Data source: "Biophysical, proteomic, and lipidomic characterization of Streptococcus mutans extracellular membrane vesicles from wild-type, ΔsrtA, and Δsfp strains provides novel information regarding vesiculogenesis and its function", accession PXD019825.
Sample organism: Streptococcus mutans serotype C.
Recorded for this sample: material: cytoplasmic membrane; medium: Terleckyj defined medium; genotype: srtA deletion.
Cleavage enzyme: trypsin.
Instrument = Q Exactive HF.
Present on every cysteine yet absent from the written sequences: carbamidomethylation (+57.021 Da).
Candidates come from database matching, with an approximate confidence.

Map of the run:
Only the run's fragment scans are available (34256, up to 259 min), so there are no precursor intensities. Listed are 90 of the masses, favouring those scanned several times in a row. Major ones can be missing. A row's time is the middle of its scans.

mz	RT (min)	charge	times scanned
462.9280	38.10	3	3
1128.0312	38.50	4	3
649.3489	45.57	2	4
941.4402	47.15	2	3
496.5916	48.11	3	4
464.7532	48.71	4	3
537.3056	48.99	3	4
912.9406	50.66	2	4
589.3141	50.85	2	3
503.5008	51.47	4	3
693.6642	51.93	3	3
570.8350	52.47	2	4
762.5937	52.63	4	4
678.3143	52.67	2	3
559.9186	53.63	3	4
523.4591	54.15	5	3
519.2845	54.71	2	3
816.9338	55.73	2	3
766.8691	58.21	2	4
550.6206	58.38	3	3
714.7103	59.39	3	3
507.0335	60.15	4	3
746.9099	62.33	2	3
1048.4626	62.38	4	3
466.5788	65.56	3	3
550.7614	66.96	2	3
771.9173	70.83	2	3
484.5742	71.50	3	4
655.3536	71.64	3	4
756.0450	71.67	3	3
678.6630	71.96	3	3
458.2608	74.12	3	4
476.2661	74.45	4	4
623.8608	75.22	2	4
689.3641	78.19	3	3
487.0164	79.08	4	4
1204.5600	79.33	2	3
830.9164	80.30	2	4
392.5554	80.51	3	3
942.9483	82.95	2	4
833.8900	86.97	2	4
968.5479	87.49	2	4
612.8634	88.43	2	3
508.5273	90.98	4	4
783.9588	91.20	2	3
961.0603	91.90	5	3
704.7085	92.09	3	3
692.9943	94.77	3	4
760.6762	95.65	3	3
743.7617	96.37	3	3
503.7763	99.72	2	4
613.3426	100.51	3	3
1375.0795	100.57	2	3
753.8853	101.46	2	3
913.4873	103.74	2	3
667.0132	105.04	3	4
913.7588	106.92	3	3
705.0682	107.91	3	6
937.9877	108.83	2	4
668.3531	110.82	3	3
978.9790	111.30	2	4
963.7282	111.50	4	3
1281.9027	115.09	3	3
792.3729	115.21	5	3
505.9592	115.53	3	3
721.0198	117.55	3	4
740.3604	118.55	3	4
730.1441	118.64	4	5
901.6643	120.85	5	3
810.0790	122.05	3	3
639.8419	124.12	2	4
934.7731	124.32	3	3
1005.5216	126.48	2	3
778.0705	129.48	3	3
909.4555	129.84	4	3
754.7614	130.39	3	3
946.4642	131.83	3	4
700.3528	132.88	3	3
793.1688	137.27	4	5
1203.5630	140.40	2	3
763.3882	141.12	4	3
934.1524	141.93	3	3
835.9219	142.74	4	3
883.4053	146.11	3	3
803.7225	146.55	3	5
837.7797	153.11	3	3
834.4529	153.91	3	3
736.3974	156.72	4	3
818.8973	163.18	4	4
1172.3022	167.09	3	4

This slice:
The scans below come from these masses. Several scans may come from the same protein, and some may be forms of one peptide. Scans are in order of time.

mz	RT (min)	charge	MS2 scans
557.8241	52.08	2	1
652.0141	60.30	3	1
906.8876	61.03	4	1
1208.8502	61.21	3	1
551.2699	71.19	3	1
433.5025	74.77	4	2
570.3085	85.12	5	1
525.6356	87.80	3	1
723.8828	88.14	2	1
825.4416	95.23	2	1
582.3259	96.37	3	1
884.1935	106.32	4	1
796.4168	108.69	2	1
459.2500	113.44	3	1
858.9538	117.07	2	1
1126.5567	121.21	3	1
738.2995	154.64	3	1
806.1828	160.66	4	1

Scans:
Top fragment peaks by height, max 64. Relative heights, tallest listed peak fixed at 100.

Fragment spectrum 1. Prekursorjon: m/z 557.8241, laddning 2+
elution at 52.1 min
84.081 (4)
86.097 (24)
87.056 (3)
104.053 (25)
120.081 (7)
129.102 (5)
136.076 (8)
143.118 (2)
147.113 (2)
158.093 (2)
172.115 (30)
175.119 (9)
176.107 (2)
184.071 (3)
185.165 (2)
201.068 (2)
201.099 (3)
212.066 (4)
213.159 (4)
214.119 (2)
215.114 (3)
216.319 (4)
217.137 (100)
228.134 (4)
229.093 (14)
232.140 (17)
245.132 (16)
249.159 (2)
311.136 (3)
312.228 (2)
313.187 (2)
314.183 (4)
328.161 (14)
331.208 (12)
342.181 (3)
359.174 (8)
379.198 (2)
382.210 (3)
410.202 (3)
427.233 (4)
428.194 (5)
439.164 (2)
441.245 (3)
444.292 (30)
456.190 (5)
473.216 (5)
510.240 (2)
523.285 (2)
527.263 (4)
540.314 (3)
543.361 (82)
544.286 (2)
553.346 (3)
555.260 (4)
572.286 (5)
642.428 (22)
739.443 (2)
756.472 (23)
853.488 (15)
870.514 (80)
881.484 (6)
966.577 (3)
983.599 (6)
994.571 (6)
Peptide call: MINNVVLVGR
How sure: high, 99%
Peak assignments:
84.081 (4) unknown
86.097 (24) imm. L/I
87.056 (3) imm. N
104.053 (25) imm. M
120.081 (7) unknown
129.102 (5) unknown
136.076 (8) unknown
143.118 (2) unknown
147.113 (2) unknown
158.093 (2) y1-NH3
172.115 (30) unknown
175.119 (9) y1
176.107 (2) unknown
184.071 (3) unknown
185.165 (2) internal-VL-CO
201.068 (2) unknown
201.099 (3) internal-NN-CO
212.066 (4) unknown
213.159 (4) internal-VL
214.119 (2) internal-NV
215.114 (3) y2-NH3
216.319 (4) unknown
217.137 (100) a2
228.134 (4) internal-IN
229.093 (14) internal-NN
232.140 (17) y2
245.132 (16) b2
249.159 (2) unknown
311.136 (3) unknown
312.228 (2) internal-VVL
313.187 (2) internal-NVV
314.183 (4) y3-NH3
328.161 (14) internal-NNV
331.208 (12) y3
342.181 (3) unknown
359.174 (8) b3
379.198 (2) unknown
382.210 (3) unknown
410.202 (3) unknown
427.233 (4) unknown
428.194 (5) unknown
439.164 (2) unknown
441.245 (3) internal-INNV
444.292 (30) y4
456.190 (5) b4-NH3
473.216 (5) b4
510.240 (2) unknown
523.285 (2) unknown
527.263 (4) unknown
540.314 (3) unknown
543.361 (82) y5
544.286 (2) unknown
553.346 (3) unknown
555.260 (4) b5-NH3
572.286 (5) b5
642.428 (22) y6
739.443 (2) y7-NH3
756.472 (23) y7
853.488 (15) y8-NH3
870.514 (80) y8
881.484 (6) unknown
966.577 (3) y9-NH3
983.599 (6) y9
994.571 (6) unknown

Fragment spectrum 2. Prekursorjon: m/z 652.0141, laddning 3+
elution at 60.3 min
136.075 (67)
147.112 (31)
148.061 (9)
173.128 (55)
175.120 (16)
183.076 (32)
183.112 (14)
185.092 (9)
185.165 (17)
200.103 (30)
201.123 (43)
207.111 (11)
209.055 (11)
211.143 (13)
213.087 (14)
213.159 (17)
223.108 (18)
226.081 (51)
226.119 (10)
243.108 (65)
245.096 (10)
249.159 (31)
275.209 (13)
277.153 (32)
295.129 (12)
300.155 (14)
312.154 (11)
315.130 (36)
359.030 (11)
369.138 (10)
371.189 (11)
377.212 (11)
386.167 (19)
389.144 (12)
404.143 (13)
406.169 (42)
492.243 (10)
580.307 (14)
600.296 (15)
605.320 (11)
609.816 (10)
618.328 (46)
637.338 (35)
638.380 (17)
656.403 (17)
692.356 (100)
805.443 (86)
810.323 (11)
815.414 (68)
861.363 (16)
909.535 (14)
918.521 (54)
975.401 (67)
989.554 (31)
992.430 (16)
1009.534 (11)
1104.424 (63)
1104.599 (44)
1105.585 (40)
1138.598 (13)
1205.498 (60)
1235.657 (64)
Peptide call: NQYIVTPDNGTLSYIKK
How sure: high, 99%
Peak assignments:
136.075 (67) imm. Y
147.112 (31) y1
148.061 (9) unknown
173.128 (55) unknown
175.120 (16) unknown
183.076 (32) unknown
183.112 (14) unknown
185.092 (9) unknown
185.165 (17) unknown
200.103 (30) unknown
201.123 (43) unknown
207.111 (11) unknown
209.055 (11) unknown
211.143 (13) unknown
213.087 (14) unknown
213.159 (17) unknown
223.108 (18) unknown
226.081 (51) b2-NH3
226.119 (10) unknown
243.108 (65) b2
245.096 (10) unknown
249.159 (31) unknown
275.209 (13) y2
277.153 (32) unknown
295.129 (12) unknown
300.155 (14) unknown
312.154 (11) unknown
315.130 (36) unknown
359.030 (11) unknown
369.138 (10) unknown
371.189 (11) unknown
377.212 (11) unknown
386.167 (19) unknown
389.144 (12) b3-NH3
404.143 (13) unknown
406.169 (42) b3
492.243 (10) unknown
580.307 (14) unknown
600.296 (15) unknown
605.320 (11) unknown
609.816 (10) y11-NH3^2
618.328 (46) b5
637.338 (35) unknown
638.380 (17) y5
656.403 (17) unknown
692.356 (100) unknown
805.443 (86) unknown
810.323 (11) unknown
815.414 (68) unknown
861.363 (16) unknown
909.535 (14) y8
918.521 (54) unknown
975.401 (67) unknown
989.554 (31) unknown
992.430 (16) unknown
1009.534 (11) unknown
1104.424 (63) unknown
1104.599 (44) unknown
1105.585 (40) unknown
1138.598 (13) y10
1205.498 (60) unknown
1235.657 (64) y11

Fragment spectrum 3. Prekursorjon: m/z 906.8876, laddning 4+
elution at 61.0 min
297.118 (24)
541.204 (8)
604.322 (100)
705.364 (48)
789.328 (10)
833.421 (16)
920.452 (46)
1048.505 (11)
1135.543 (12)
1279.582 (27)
Peptide call: EGQSNSYNAGGNNNFGGNNFSSQGSSQSQTPNFAR
How sure: low, 60%
Peak assignments:
297.118 (24) b3-H2O
541.204 (8) unknown
604.322 (100) y5
705.364 (48) y6
789.328 (10) unknown
833.421 (16) y7
920.452 (46) y8
1048.505 (11) y9
1135.543 (12) y10
1279.582 (27) unknown

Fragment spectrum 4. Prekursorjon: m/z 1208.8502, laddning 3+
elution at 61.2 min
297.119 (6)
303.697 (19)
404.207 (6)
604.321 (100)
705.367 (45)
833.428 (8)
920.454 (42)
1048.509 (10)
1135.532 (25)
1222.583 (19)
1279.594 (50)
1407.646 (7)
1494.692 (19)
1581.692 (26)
Peptide call: EGQSNSYNAGGNNNFGGNNFSSQGSSQSQTPNFAR
How sure: fairly high, 90%
Peak assignments:
297.119 (6) b3-H2O
303.697 (19) unknown
404.207 (6) unknown
604.321 (100) y5
705.367 (45) y6
833.428 (8) y7
920.454 (42) y8
1048.509 (10) y9
1135.532 (25) y10
1222.583 (19) y11
1279.594 (50) y12
1407.646 (7) y13
1494.692 (19) y14
1581.692 (26) unknown

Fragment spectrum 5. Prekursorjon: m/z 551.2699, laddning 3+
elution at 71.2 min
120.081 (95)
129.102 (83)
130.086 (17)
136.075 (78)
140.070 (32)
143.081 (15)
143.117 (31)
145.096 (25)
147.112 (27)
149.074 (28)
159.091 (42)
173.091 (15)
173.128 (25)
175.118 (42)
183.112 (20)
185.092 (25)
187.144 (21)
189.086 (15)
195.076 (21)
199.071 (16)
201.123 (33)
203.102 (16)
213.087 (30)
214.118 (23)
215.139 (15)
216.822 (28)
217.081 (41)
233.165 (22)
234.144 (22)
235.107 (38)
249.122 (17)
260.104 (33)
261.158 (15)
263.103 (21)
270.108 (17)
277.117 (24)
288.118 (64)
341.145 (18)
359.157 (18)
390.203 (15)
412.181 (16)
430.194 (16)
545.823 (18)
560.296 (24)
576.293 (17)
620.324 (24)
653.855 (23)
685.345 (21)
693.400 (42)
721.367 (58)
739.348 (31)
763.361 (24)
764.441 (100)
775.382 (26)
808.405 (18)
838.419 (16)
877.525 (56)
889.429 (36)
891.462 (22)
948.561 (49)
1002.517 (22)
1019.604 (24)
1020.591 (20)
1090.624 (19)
Peptide call: EFPEDILPNSPTHR
How sure: very low, 35%
Peak assignments:
120.081 (95) imm. F
129.102 (83) unknown
130.086 (17) unknown
136.075 (78) unknown
140.070 (32) unknown
143.081 (15) unknown
143.117 (31) unknown
145.096 (25) unknown
147.112 (27) unknown
149.074 (28) unknown
159.091 (42) unknown
173.091 (15) unknown
173.128 (25) unknown
175.118 (42) y1
183.112 (20) unknown
185.092 (25) unknown
187.144 (21) unknown
189.086 (15) unknown
195.076 (21) unknown
199.071 (16) unknown
201.123 (33) unknown
203.102 (16) unknown
213.087 (30) unknown
214.118 (23) unknown
215.139 (15) unknown
216.822 (28) unknown
217.081 (41) unknown
233.165 (22) unknown
234.144 (22) unknown
235.107 (38) unknown
249.122 (17) a2
260.104 (33) unknown
261.158 (15) unknown
263.103 (21) unknown
270.108 (17) unknown
277.117 (24) b2
288.118 (64) unknown
341.145 (18) unknown
359.157 (18) unknown
390.203 (15) unknown
412.181 (16) unknown
430.194 (16) unknown
545.823 (18) unknown
560.296 (24) unknown
576.293 (17) unknown
620.324 (24) unknown
653.855 (23) unknown
685.345 (21) unknown
693.400 (42) unknown
721.367 (58) unknown
739.348 (31) b13^2
763.361 (24) unknown
764.441 (100) unknown
775.382 (26) unknown
808.405 (18) y7
838.419 (16) unknown
877.525 (56) unknown
889.429 (36) unknown
891.462 (22) unknown
948.561 (49) unknown
1002.517 (22) unknown
1019.604 (24) unknown
1020.591 (20) unknown
1090.624 (19) unknown

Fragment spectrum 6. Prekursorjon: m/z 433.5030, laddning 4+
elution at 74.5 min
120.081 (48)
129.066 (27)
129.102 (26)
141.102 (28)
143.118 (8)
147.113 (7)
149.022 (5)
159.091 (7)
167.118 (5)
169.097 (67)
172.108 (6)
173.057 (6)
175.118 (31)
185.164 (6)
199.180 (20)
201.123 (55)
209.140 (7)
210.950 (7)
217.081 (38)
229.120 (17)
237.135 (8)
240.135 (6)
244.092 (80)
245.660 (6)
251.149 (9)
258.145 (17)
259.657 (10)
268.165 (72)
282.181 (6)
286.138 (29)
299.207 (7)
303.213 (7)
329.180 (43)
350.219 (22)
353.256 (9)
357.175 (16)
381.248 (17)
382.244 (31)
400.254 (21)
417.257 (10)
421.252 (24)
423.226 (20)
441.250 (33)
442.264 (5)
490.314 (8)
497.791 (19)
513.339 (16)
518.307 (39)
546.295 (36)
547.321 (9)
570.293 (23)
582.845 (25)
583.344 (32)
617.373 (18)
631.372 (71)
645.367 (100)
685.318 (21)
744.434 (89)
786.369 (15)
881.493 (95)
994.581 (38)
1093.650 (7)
Peptide call: AGDIIPAVLHVVENKR
How sure: high, 99%
Peak assignments:
120.081 (48) unknown
129.066 (27) b2
129.102 (26) unknown
141.102 (28) internal-PA-CO
143.118 (8) unknown
147.113 (7) unknown
149.022 (5) unknown
159.091 (7) unknown
167.118 (5) unknown
169.097 (67) internal-PA
172.108 (6) unknown
173.057 (6) internal-GD
175.118 (31) y1
185.164 (6) unknown
199.180 (20) unknown
201.123 (55) internal-DI-CO
209.140 (7) internal-HV-CO
210.950 (7) unknown
217.081 (38) unknown
229.120 (17) internal-DI
237.135 (8) internal-HV
240.135 (6) unknown
244.092 (80) b3
245.660 (6) unknown
251.149 (9) internal-LH
258.145 (17) unknown
259.657 (10) unknown
268.165 (72) internal-PAV
282.181 (6) internal-IPA
286.138 (29) internal-GDI
299.207 (7) unknown
303.213 (7) y2
329.180 (43) a4
350.219 (22) internal-VLH
353.256 (9) unknown
357.175 (16) b4
381.248 (17) internal-IPAV
382.244 (31) unknown
400.254 (21) unknown
417.257 (10) y3
421.252 (24) y11^3
423.226 (20) unknown
441.250 (33) y7^2
442.264 (5) unknown
490.314 (8) unknown
497.791 (19) y8^2
513.339 (16) unknown
518.307 (39) internal-PAVLH
546.295 (36) y4
547.321 (9) y9^2
570.293 (23) unknown
582.845 (25) y10^2
583.344 (32) y10^2 iso1
617.373 (18) internal-PAVLHV
631.372 (71) y11^2
645.367 (100) y5
685.318 (21) unknown
744.434 (89) y6
786.369 (15) unknown
881.493 (95) y7
994.581 (38) y8
1093.650 (7) y9

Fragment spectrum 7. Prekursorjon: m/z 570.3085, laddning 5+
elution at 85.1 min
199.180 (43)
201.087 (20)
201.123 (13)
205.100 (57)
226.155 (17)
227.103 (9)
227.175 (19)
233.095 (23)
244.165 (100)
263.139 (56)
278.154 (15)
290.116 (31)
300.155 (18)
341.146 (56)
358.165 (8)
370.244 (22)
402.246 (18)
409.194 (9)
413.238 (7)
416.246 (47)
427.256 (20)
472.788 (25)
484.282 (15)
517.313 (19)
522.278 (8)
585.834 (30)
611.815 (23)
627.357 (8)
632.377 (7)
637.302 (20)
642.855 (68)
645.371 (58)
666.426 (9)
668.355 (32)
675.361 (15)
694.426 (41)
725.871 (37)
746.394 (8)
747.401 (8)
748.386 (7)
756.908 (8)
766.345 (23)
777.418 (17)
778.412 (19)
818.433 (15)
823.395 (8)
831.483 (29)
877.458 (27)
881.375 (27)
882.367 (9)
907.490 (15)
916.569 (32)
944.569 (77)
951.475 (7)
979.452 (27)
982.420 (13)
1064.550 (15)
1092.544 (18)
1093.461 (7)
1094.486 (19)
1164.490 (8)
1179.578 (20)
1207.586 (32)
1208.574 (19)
Peptide call: VRDIPLHLPENIDLTVRGECYLPK
How sure: fairly high, 90%
Peak assignments:
199.180 (43) unknown
201.087 (20) unknown
201.123 (13) unknown
205.100 (57) unknown
226.155 (17) y2-H2O
227.103 (9) unknown
227.175 (19) unknown
233.095 (23) unknown
244.165 (100) y2
263.139 (56) unknown
278.154 (15) unknown
290.116 (31) unknown
300.155 (18) unknown
341.146 (56) internal-PEN
358.165 (8) unknown
370.244 (22) unknown
402.246 (18) unknown
409.194 (9) unknown
413.238 (7) unknown
416.246 (47) b7^2
427.256 (20) unknown
472.788 (25) b8^2
484.282 (15) b4
517.313 (19) unknown
522.278 (8) unknown
585.834 (30) b10^2
611.815 (23) y10^2
627.357 (8) unknown
632.377 (7) unknown
637.302 (20) unknown
642.855 (68) b11^2
645.371 (58) unknown
666.426 (9) a6
668.355 (32) y11^2
675.361 (15) unknown
694.426 (41) b6
725.871 (37) y12^2
746.394 (8) unknown
747.401 (8) unknown
748.386 (7) unknown
756.908 (8) b13^2
766.345 (23) unknown
777.418 (17) unknown
778.412 (19) unknown
818.433 (15) unknown
823.395 (8) unknown
831.483 (29) b7
877.458 (27) unknown
881.375 (27) unknown
882.367 (9) unknown
907.490 (15) unknown
916.569 (32) a8
944.569 (77) b8
951.475 (7) unknown
979.452 (27) unknown
982.420 (13) unknown
1064.550 (15) unknown
1092.544 (18) unknown
1093.461 (7) unknown
1094.486 (19) unknown
1164.490 (8) unknown
1179.578 (20) unknown
1207.586 (32) unknown
1208.574 (19) unknown

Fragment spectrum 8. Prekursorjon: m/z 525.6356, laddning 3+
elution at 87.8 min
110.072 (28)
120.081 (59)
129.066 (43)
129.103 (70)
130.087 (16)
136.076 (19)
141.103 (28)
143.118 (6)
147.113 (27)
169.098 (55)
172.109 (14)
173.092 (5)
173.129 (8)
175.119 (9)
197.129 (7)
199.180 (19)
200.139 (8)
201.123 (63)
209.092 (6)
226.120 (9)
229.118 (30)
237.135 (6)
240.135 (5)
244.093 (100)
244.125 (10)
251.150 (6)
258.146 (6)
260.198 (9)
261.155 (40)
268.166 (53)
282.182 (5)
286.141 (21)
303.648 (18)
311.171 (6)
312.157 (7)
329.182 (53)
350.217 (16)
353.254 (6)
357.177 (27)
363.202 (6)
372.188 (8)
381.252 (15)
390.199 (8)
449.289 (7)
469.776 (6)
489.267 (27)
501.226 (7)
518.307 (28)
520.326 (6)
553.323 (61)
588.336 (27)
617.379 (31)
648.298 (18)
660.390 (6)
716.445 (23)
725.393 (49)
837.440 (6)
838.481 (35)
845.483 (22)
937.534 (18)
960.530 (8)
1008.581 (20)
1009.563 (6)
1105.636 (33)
Against scan 6, this peptide measures about 156.10 Da lighter. Shared peaks include scan 6's b2, b3 and b4. Moved by the same mass: that scan's y2 to 147.11 (y1 here), y3 to 261.16 (y2 here), y4 to 390.20 (y3 here), y5 to 489.27 (y4 here), y6 to 588.34 (y5 here).
Peptide call: AGDIIPAVLHVVENK
How sure: high, 99%
Peak assignments:
110.072 (28) imm. H
120.081 (59) unknown
129.066 (43) b2
129.103 (70) y1-H2O
130.087 (16) y1-NH3
136.076 (19) unknown
141.103 (28) internal-PA-CO
143.118 (6) unknown
147.113 (27) y1
169.098 (55) internal-PA
172.109 (14) unknown
173.092 (5) unknown
173.129 (8) unknown
175.119 (9) unknown
197.129 (7) unknown
199.180 (19) unknown
200.139 (8) unknown
201.123 (63) internal-DI-CO
209.092 (6) unknown
226.120 (9) unknown
229.118 (30) internal-DI
237.135 (6) internal-HV
240.135 (5) unknown
244.093 (100) b3
244.125 (10) unknown
251.150 (6) internal-LH
258.146 (6) unknown
260.198 (9) unknown
261.155 (40) y2
268.166 (53) internal-PAV
282.182 (5) internal-IPA
286.141 (21) internal-GDI
303.648 (18) unknown
311.171 (6) unknown
312.157 (7) unknown
329.182 (53) a4
350.217 (16) internal-VLH
353.254 (6) unknown
357.177 (27) b4
363.202 (6) y6^2
372.188 (8) y3-H2O
381.252 (15) internal-IPAV
390.199 (8) y3
449.289 (7) internal-VLHV
469.776 (6) unknown
489.267 (27) y4
501.226 (7) unknown
518.307 (28) internal-PAVLH
520.326 (6) unknown
553.323 (61) y10^2
588.336 (27) y5
617.379 (31) internal-PAVLHV
648.298 (18) unknown
660.390 (6) unknown
716.445 (23) unknown
725.393 (49) y6
837.440 (6) unknown
838.481 (35) y7
845.483 (22) unknown
937.534 (18) unknown
960.530 (8) unknown
1008.581 (20) y9
1009.563 (6) unknown
1105.636 (33) y10

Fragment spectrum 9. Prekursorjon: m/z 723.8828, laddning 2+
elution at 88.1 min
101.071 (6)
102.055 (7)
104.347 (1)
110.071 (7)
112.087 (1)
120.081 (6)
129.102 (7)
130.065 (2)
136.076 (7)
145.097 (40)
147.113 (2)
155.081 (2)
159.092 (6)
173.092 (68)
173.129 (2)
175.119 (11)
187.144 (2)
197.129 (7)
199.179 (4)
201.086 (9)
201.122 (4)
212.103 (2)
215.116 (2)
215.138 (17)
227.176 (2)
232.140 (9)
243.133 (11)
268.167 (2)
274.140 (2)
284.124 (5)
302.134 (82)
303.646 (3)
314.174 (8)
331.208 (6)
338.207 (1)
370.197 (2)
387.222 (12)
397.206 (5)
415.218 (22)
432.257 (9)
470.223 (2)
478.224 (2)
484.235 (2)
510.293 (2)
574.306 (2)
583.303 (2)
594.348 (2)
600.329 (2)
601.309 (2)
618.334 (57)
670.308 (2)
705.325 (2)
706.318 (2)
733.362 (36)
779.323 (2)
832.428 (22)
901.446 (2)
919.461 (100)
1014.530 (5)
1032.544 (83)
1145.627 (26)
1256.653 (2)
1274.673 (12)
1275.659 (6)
Peptide call: TAEILSVDWTVGR
How sure: high, 99%
Peak assignments:
101.071 (6) unknown
102.055 (7) imm. E
104.347 (1) unknown
110.071 (7) unknown
112.087 (1) imm. R-NH3
120.081 (6) unknown
129.102 (7) unknown
130.065 (2) unknown
136.076 (7) unknown
145.097 (40) a2
147.113 (2) unknown
155.081 (2) b2-H2O
159.092 (6) imm. W
173.092 (68) b2
173.129 (2) internal-LS-CO
175.119 (11) y1
187.144 (2) unknown
197.129 (7) unknown
199.179 (4) internal-IL-CO
201.086 (9) internal-AE
201.122 (4) internal-LS
212.103 (2) unknown
215.116 (2) y2-NH3
215.138 (17) internal-EI-CO
227.176 (2) internal-IL
232.140 (9) y2
243.133 (11) internal-EI
268.167 (2) unknown
274.140 (2) a3
284.124 (5) b3-H2O
302.134 (82) b3
303.646 (3) unknown
314.174 (8) unknown
331.208 (6) y3
338.207 (1) unknown
370.197 (2) unknown
387.222 (12) a4
397.206 (5) b4-H2O
415.218 (22) b4
432.257 (9) y4
470.223 (2) unknown
478.224 (2) unknown
484.235 (2) unknown
510.293 (2) b5-H2O
574.306 (2) unknown
583.303 (2) unknown
594.348 (2) unknown
600.329 (2) y5-H2O
601.309 (2) y5-NH3
618.334 (57) y5
670.308 (2) unknown
705.325 (2) unknown
706.318 (2) unknown
733.362 (36) y6
779.323 (2) unknown
832.428 (22) y7
901.446 (2) y8-H2O
919.461 (100) y8
1014.530 (5) y9-H2O
1032.544 (83) y9
1145.627 (26) y10
1256.653 (2) y11-H2O
1274.673 (12) y11
1275.659 (6) unknown

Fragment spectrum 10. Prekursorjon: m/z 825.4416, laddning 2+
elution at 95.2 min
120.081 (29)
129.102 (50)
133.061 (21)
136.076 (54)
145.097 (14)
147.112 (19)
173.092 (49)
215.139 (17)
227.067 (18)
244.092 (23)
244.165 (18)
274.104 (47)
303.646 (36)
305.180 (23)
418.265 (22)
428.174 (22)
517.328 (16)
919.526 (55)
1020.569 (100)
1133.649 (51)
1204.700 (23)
Peptide call: TASDAALTGMTIVLTGK
How sure: high, 99%
Peak assignments:
120.081 (29) unknown
129.102 (50) y1-H2O
133.061 (21) unknown
136.076 (54) unknown
145.097 (14) a2
147.112 (19) y1
173.092 (49) b2
215.139 (17) internal-LT
227.067 (18) unknown
244.092 (23) unknown
244.165 (18) unknown
274.104 (47) internal-ASD
303.646 (36) unknown
305.180 (23) y3
418.265 (22) y4
428.174 (22) b5-H2O
517.328 (16) y5
919.526 (55) y9
1020.569 (100) y10
1133.649 (51) y11
1204.700 (23) y12

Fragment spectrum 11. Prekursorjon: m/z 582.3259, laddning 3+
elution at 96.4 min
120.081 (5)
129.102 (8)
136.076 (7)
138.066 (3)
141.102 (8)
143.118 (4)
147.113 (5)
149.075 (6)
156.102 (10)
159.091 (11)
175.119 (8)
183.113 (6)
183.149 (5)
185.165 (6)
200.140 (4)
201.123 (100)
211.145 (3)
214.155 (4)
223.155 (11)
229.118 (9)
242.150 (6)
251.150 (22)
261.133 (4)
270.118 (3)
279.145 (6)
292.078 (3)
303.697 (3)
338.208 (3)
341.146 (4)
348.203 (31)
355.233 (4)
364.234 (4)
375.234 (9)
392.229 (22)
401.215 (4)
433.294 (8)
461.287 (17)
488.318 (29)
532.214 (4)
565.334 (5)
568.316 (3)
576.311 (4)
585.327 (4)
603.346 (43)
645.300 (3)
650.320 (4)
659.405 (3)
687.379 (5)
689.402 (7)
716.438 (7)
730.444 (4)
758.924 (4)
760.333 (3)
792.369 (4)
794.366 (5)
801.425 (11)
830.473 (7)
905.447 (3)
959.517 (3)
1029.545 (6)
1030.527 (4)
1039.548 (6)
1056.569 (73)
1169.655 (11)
Peptide call: DIPLHLPENIDLTVR
How sure: high, 99%
Peak assignments:
120.081 (5) unknown
129.102 (8) unknown
136.076 (7) unknown
138.066 (3) unknown
141.102 (8) unknown
143.118 (4) unknown
147.113 (5) unknown
149.075 (6) unknown
156.102 (10) unknown
159.091 (11) unknown
175.119 (8) y1
183.113 (6) unknown
183.149 (5) internal-IP-CO
185.165 (6) unknown
200.140 (4) unknown
201.123 (100) a2
211.145 (3) internal-IP
214.155 (4) unknown
223.155 (11) internal-LH-CO
229.118 (9) b2
242.150 (6) unknown
251.150 (22) internal-LH
261.133 (4) unknown
270.118 (3) unknown
279.145 (6) unknown
292.078 (3) unknown
303.697 (3) unknown
338.208 (3) unknown
341.146 (4) internal-PEN
348.203 (31) internal-PLH
355.233 (4) unknown
364.234 (4) internal-LHL
375.234 (9) y3
392.229 (22) unknown
401.215 (4) unknown
433.294 (8) unknown
461.287 (17) internal-IPLH
488.318 (29) y4
532.214 (4) unknown
565.334 (5) unknown
568.316 (3) unknown
576.311 (4) b5
585.327 (4) y10^2
603.346 (43) y5
645.300 (3) unknown
650.320 (4) unknown
659.405 (3) unknown
687.379 (5) internal-PLHLPE
689.402 (7) b6
716.438 (7) y6
730.444 (4) unknown
758.924 (4) y13^2
760.333 (3) unknown
792.369 (4) unknown
794.366 (5) unknown
801.425 (11) unknown
830.473 (7) y7
905.447 (3) unknown
959.517 (3) y8
1029.545 (6) b9
1030.527 (4) unknown
1039.548 (6) y9-NH3
1056.569 (73) y9
1169.655 (11) y10

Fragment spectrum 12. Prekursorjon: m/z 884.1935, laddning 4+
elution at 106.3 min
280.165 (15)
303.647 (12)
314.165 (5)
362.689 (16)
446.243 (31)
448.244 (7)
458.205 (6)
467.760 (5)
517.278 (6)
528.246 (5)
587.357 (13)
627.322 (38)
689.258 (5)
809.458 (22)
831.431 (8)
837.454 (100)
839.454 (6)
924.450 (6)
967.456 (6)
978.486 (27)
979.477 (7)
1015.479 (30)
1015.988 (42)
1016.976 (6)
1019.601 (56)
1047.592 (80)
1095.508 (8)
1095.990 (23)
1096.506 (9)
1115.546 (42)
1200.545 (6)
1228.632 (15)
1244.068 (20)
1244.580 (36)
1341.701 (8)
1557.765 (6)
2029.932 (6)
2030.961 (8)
Peptide call: RDQQVPLPIPTVCPSCQSELIHFEDEVALR
How sure: high, 99%
Peak assignments:
280.165 (15) unknown
303.647 (12) unknown
314.165 (5) b5^2
362.689 (16) b6^2
446.243 (31) unknown
448.244 (7) unknown
458.205 (6) internal-PTVC
467.760 (5) b8^2
517.278 (6) unknown
528.246 (5) b4
587.357 (13) y5
627.322 (38) b5
689.258 (5) internal-PSCQSE
809.458 (22) a7
831.431 (8) y7
837.454 (100) b7
839.454 (6) unknown
924.450 (6) unknown
967.456 (6) unknown
978.486 (27) y8
979.477 (7) unknown
1015.479 (30) y17^2
1015.988 (42) y17^2 iso1
1016.976 (6) unknown
1019.601 (56) a9
1047.592 (80) b9
1095.508 (8) y18^2
1095.990 (23) unknown
1096.506 (9) unknown
1115.546 (42) y9
1200.545 (6) unknown
1228.632 (15) y10
1244.068 (20) y21^2
1244.580 (36) unknown
1341.701 (8) y11
1557.765 (6) y13
2029.932 (6) y17
2030.961 (8) unknown

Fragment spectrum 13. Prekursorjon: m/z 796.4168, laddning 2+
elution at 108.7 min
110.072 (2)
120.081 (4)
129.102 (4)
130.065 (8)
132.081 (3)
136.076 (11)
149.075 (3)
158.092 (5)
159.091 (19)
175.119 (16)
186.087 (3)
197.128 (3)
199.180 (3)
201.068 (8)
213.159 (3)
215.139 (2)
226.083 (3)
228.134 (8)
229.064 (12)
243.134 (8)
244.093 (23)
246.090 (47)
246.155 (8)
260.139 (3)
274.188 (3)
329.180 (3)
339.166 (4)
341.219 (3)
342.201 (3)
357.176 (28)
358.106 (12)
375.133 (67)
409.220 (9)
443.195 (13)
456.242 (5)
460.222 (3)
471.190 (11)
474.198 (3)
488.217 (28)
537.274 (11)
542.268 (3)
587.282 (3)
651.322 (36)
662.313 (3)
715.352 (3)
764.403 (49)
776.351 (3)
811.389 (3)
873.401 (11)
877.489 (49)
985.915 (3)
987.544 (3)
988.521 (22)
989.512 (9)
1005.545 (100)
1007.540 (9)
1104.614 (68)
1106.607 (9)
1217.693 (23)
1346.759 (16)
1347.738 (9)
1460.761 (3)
Peptide call: MNELVQLLNQYAR
How sure: high, 99%
Peak assignments:
110.072 (2) unknown
120.081 (4) unknown
129.102 (4) unknown
130.065 (8) unknown
132.081 (3) unknown
136.076 (11) imm. Y
149.075 (3) unknown
158.092 (5) y1-NH3
159.091 (19) unknown
175.119 (16) y1
186.087 (3) unknown
197.128 (3) unknown
199.180 (3) unknown
201.068 (8) unknown
213.159 (3) internal-LV
215.139 (2) internal-EL-CO
226.083 (3) internal-NE-H2O
228.134 (8) internal-VQ
229.064 (12) b2-NH3
243.134 (8) internal-EL
244.093 (23) internal-NE
246.090 (47) b2
246.155 (8) y2
260.139 (3) unknown
274.188 (3) unknown
329.180 (3) unknown
339.166 (4) internal-NEL-H2O
341.219 (3) internal-LVQ
342.201 (3) internal-ELV
357.176 (28) internal-NEL
358.106 (12) b3-NH3
375.133 (67) b3
409.220 (9) y3
443.195 (13) unknown
456.242 (5) internal-NELV
460.222 (3) a4
471.190 (11) b4-NH3
474.198 (3) unknown
488.217 (28) b4
537.274 (11) y4
542.268 (3) unknown
587.282 (3) b5
651.322 (36) y5
662.313 (3) unknown
715.352 (3) b6
764.403 (49) y6
776.351 (3) unknown
811.389 (3) b7-NH3
873.401 (11) unknown
877.489 (49) y7
985.915 (3) unknown
987.544 (3) unknown
988.521 (22) y8-NH3
989.512 (9) unknown
1005.545 (100) y8
1007.540 (9) unknown
1104.614 (68) y9
1106.607 (9) unknown
1217.693 (23) y10
1346.759 (16) y11
1347.738 (9) unknown
1460.761 (3) y12

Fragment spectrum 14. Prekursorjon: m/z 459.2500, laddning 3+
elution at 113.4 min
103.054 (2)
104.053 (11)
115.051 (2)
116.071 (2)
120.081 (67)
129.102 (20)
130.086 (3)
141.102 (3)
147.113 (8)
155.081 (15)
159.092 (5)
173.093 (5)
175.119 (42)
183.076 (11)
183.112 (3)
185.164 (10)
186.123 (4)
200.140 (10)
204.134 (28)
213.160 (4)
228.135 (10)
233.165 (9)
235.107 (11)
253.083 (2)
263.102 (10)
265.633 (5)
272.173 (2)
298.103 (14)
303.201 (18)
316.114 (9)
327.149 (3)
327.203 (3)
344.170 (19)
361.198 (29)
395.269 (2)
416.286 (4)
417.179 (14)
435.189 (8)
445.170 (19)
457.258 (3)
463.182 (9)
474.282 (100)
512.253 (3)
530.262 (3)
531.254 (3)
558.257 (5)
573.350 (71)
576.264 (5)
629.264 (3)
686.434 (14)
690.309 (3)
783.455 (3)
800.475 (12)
Peptide call: EADFINIVIWR
How sure: high, 99%
Peak assignments:
103.054 (2) unknown
104.053 (11) unknown
115.051 (2) unknown
116.071 (2) unknown
120.081 (67) imm. F
129.102 (20) unknown
130.086 (3) unknown
141.102 (3) unknown
147.113 (8) unknown
155.081 (15) unknown
159.092 (5) imm. W
173.093 (5) a2
175.119 (42) y1
183.076 (11) b2-H2O
183.112 (3) unknown
185.164 (10) internal-IV-CO
186.123 (4) unknown
200.140 (10) internal-IN-CO
204.134 (28) unknown
213.160 (4) internal-IV
228.135 (10) internal-IN
233.165 (9) unknown
235.107 (11) internal-DF-CO
253.083 (2) unknown
263.102 (10) internal-DF
265.633 (5) unknown
272.173 (2) unknown
298.103 (14) b3-H2O
303.201 (18) unknown
316.114 (9) b3
327.149 (3) unknown
327.203 (3) internal-NIV
344.170 (19) y2-NH3
361.198 (29) y2
395.269 (2) unknown
416.286 (4) unknown
417.179 (14) unknown
435.189 (8) a4
445.170 (19) b4-H2O
457.258 (3) y3-NH3
463.182 (9) b4
474.282 (100) y3
512.253 (3) unknown
530.262 (3) unknown
531.254 (3) unknown
558.257 (5) b5-H2O
573.350 (71) y4
576.264 (5) b5
629.264 (3) unknown
686.434 (14) y5
690.309 (3) b6
783.455 (3) y6-NH3
800.475 (12) y6

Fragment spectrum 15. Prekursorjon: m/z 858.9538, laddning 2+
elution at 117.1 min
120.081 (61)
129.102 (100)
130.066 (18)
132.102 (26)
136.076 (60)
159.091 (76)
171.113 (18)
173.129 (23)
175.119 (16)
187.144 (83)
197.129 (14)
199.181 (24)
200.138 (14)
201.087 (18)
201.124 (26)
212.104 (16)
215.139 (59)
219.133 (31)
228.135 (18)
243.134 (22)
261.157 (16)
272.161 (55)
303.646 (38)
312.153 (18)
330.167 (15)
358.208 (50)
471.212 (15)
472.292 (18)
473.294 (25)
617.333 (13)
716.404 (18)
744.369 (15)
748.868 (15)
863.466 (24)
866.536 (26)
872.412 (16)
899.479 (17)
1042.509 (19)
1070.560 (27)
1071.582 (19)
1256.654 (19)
Peptide call: TLGIEIKDEAWLESL
How sure: fairly high, 90%
Peak assignments:
120.081 (61) unknown
129.102 (100) unknown
130.066 (18) unknown
132.102 (26) y1
136.076 (60) unknown
159.091 (76) imm. W
171.113 (18) unknown
173.129 (23) unknown
175.119 (16) unknown
187.144 (83) a2
197.129 (14) b2-H2O
199.181 (24) unknown
200.138 (14) unknown
201.087 (18) unknown
201.124 (26) y2-H2O
212.104 (16) unknown
215.139 (59) b2
219.133 (31) y2
228.135 (18) unknown
243.134 (22) unknown
261.157 (16) unknown
272.161 (55) b3
303.646 (38) unknown
312.153 (18) unknown
330.167 (15) y3-H2O
358.208 (50) unknown
471.212 (15) unknown
472.292 (18) unknown
473.294 (25) unknown
617.333 (13) unknown
716.404 (18) unknown
744.369 (15) unknown
748.868 (15) unknown
863.466 (24) unknown
866.536 (26) unknown
872.412 (16) unknown
899.479 (17) unknown
1042.509 (19) unknown
1070.560 (27) unknown
1071.582 (19) unknown
1256.654 (19) b11

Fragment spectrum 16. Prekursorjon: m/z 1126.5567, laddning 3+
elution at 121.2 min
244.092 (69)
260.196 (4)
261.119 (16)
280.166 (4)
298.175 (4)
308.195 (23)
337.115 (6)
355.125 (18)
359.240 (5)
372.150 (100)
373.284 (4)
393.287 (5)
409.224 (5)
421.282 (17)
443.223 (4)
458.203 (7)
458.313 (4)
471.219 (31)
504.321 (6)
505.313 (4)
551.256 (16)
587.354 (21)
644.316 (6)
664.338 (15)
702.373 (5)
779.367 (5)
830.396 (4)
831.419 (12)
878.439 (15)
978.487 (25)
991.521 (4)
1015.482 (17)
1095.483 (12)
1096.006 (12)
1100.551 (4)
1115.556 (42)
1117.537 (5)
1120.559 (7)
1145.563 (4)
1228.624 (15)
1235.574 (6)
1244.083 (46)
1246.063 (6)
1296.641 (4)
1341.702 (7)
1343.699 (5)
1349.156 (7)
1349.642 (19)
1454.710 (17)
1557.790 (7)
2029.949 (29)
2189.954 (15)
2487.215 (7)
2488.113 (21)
Against scan 12, the neutral mass is about 156.10 Da lighter. Recurring here: that scan's y8, y9, y10, y11, y13, y17, y17^2 and y21^2. Shifted by that mass: scan 12's b4 to 372.15 (b3 here), b5 to 471.22 (b4 here).
Peptide call: DQQVPLPIPTVCPSCQSELIHFEDEVALR
How sure: high, 99%
Peak assignments:
244.092 (69) b2
260.196 (4) unknown
261.119 (16) unknown
280.166 (4) internal-PTV-H2O
298.175 (4) internal-PTV
308.195 (23) internal-PLP
337.115 (6) unknown
355.125 (18) b3-NH3
359.240 (5) y3
372.150 (100) b3
373.284 (4) unknown
393.287 (5) unknown
409.224 (5) unknown
421.282 (17) internal-PLPI
443.223 (4) a4
458.203 (7) internal-PTVC
458.313 (4) y4
471.219 (31) b4
504.321 (6) unknown
505.313 (4) unknown
551.256 (16) b5-NH3
587.354 (21) y5
644.316 (6) unknown
664.338 (15) b6-NH3
702.373 (5) y6
779.367 (5) unknown
830.396 (4) unknown
831.419 (12) y7
878.439 (15) unknown
978.487 (25) y8
991.521 (4) unknown
1015.482 (17) y17^2
1095.483 (12) y18^2
1096.006 (12) unknown
1100.551 (4) unknown
1115.556 (42) y9
1117.537 (5) unknown
1120.559 (7) precursor-H2O^3
1145.563 (4) unknown
1228.624 (15) y10
1235.574 (6) y21-NH3^2
1244.083 (46) y21^2
1246.063 (6) unknown
1296.641 (4) unknown
1341.702 (7) y11
1343.699 (5) unknown
1349.156 (7) y23^2
1349.642 (19) unknown
1454.710 (17) unknown
1557.790 (7) y13
2029.949 (29) y17
2189.954 (15) y18
2487.215 (7) unknown
2488.113 (21) unknown

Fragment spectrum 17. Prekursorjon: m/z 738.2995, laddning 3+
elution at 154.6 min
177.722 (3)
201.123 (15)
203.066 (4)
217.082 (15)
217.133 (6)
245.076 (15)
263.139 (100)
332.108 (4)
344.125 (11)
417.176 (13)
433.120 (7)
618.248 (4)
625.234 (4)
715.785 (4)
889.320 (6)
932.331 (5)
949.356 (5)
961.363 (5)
Peptide call: DESPFGDSNPMDISDDDLPF
How sure: low, 60%
Peak assignments:
177.722 (3) unknown
201.123 (15) internal-IS
203.066 (4) internal-DS
217.082 (15) a2
217.133 (6) unknown
245.076 (15) b2
263.139 (100) y2
332.108 (4) b3
344.125 (11) internal-PMD
417.176 (13) internal-PFGD
433.120 (7) internal-SDDD
618.248 (4) internal-PFGDSN
625.234 (4) unknown
715.785 (4) unknown
889.320 (6) unknown
932.331 (5) b9-NH3
949.356 (5) b9
961.363 (5) unknown

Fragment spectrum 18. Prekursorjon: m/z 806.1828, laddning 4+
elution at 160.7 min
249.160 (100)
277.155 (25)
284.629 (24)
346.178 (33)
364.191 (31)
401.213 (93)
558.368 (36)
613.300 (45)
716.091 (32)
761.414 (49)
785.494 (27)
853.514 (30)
Peptide call: LYSLNDMDVLLEIKDFLDEGLNIAAIKR
How sure: low, 60%
Peak assignments:
249.160 (100) a2
277.155 (25) b2
284.629 (24) unknown
346.178 (33) b3-H2O
364.191 (31) b3
401.213 (93) unknown
558.368 (36) y5
613.300 (45) unknown
716.091 (32) unknown
761.414 (49) unknown
785.494 (27) y7
853.514 (30) unknown

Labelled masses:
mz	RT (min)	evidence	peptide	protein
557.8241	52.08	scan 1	MINNVVLVGR	ssb
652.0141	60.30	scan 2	NQYIVTPDNGTLSYIKK	Uncharacterized protein (Q93D99)
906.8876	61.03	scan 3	EGQSNSYNAGGNNNFGGNNFSSQGSSQSQTPNFAR (uncertain)	ssb, if the peptide is right
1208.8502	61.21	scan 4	EGQSNSYNAGGNNNFGGNNFSSQGSSQSQTPNFAR	ssb
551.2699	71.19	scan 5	EFPEDILPNSPTHR (only a guess)	ligA, if the peptide is right
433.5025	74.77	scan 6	AGDIIPAVLHVVENKR	ligA
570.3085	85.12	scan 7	VRDIPLHLPENIDLTVRGECYLPK	ligA
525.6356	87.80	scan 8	AGDIIPAVLHVVENK	ligA
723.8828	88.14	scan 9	TAEILSVDWTVGR	ligA
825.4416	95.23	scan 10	TASDAALTGMTIVLTGK	ligA
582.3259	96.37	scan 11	DIPLHLPENIDLTVR	ligA
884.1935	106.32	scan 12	RDQQVPLPIPTVCPSCQSELIHFEDEVALR	ligA
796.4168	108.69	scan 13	MNELVQLLNQYAR	ligA
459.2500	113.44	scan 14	EADFINIVIWR	ssb
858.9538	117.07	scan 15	TLGIEIKDEAWLESL	ligA
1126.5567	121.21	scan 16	DQQVPLPIPTVCPSCQSELIHFEDEVALR	ligA
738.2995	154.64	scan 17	DESPFGDSNPMDISDDDLPF (uncertain)	ssb, if the peptide is right
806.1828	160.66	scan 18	LYSLNDMDVLLEIKDFLDEGLNIAAIKR (uncertain)	MerR family transcriptional regulator (A0AAX1K1B2), if the peptide is right

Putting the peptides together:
- Scans 1, 4 and 14: 3 peptides of Single-stranded DNA-binding protein (ssb, Q8DSD8). These scans cover residues 1-10, 45-55 and 110-144 of its 164 residues. Scans 3 and 17 may belong here too.
- Scans 6, 7, 8, 9, 10, 11, 12, 13, 15 and 16: 10 peptides of DNA ligase (ligA, Q8DT49). These scans cover residues 5-17, 146-169, 309-321, 368-412, 576-592 and 638-652 of its 652 residues. Scan 5 may belong here too.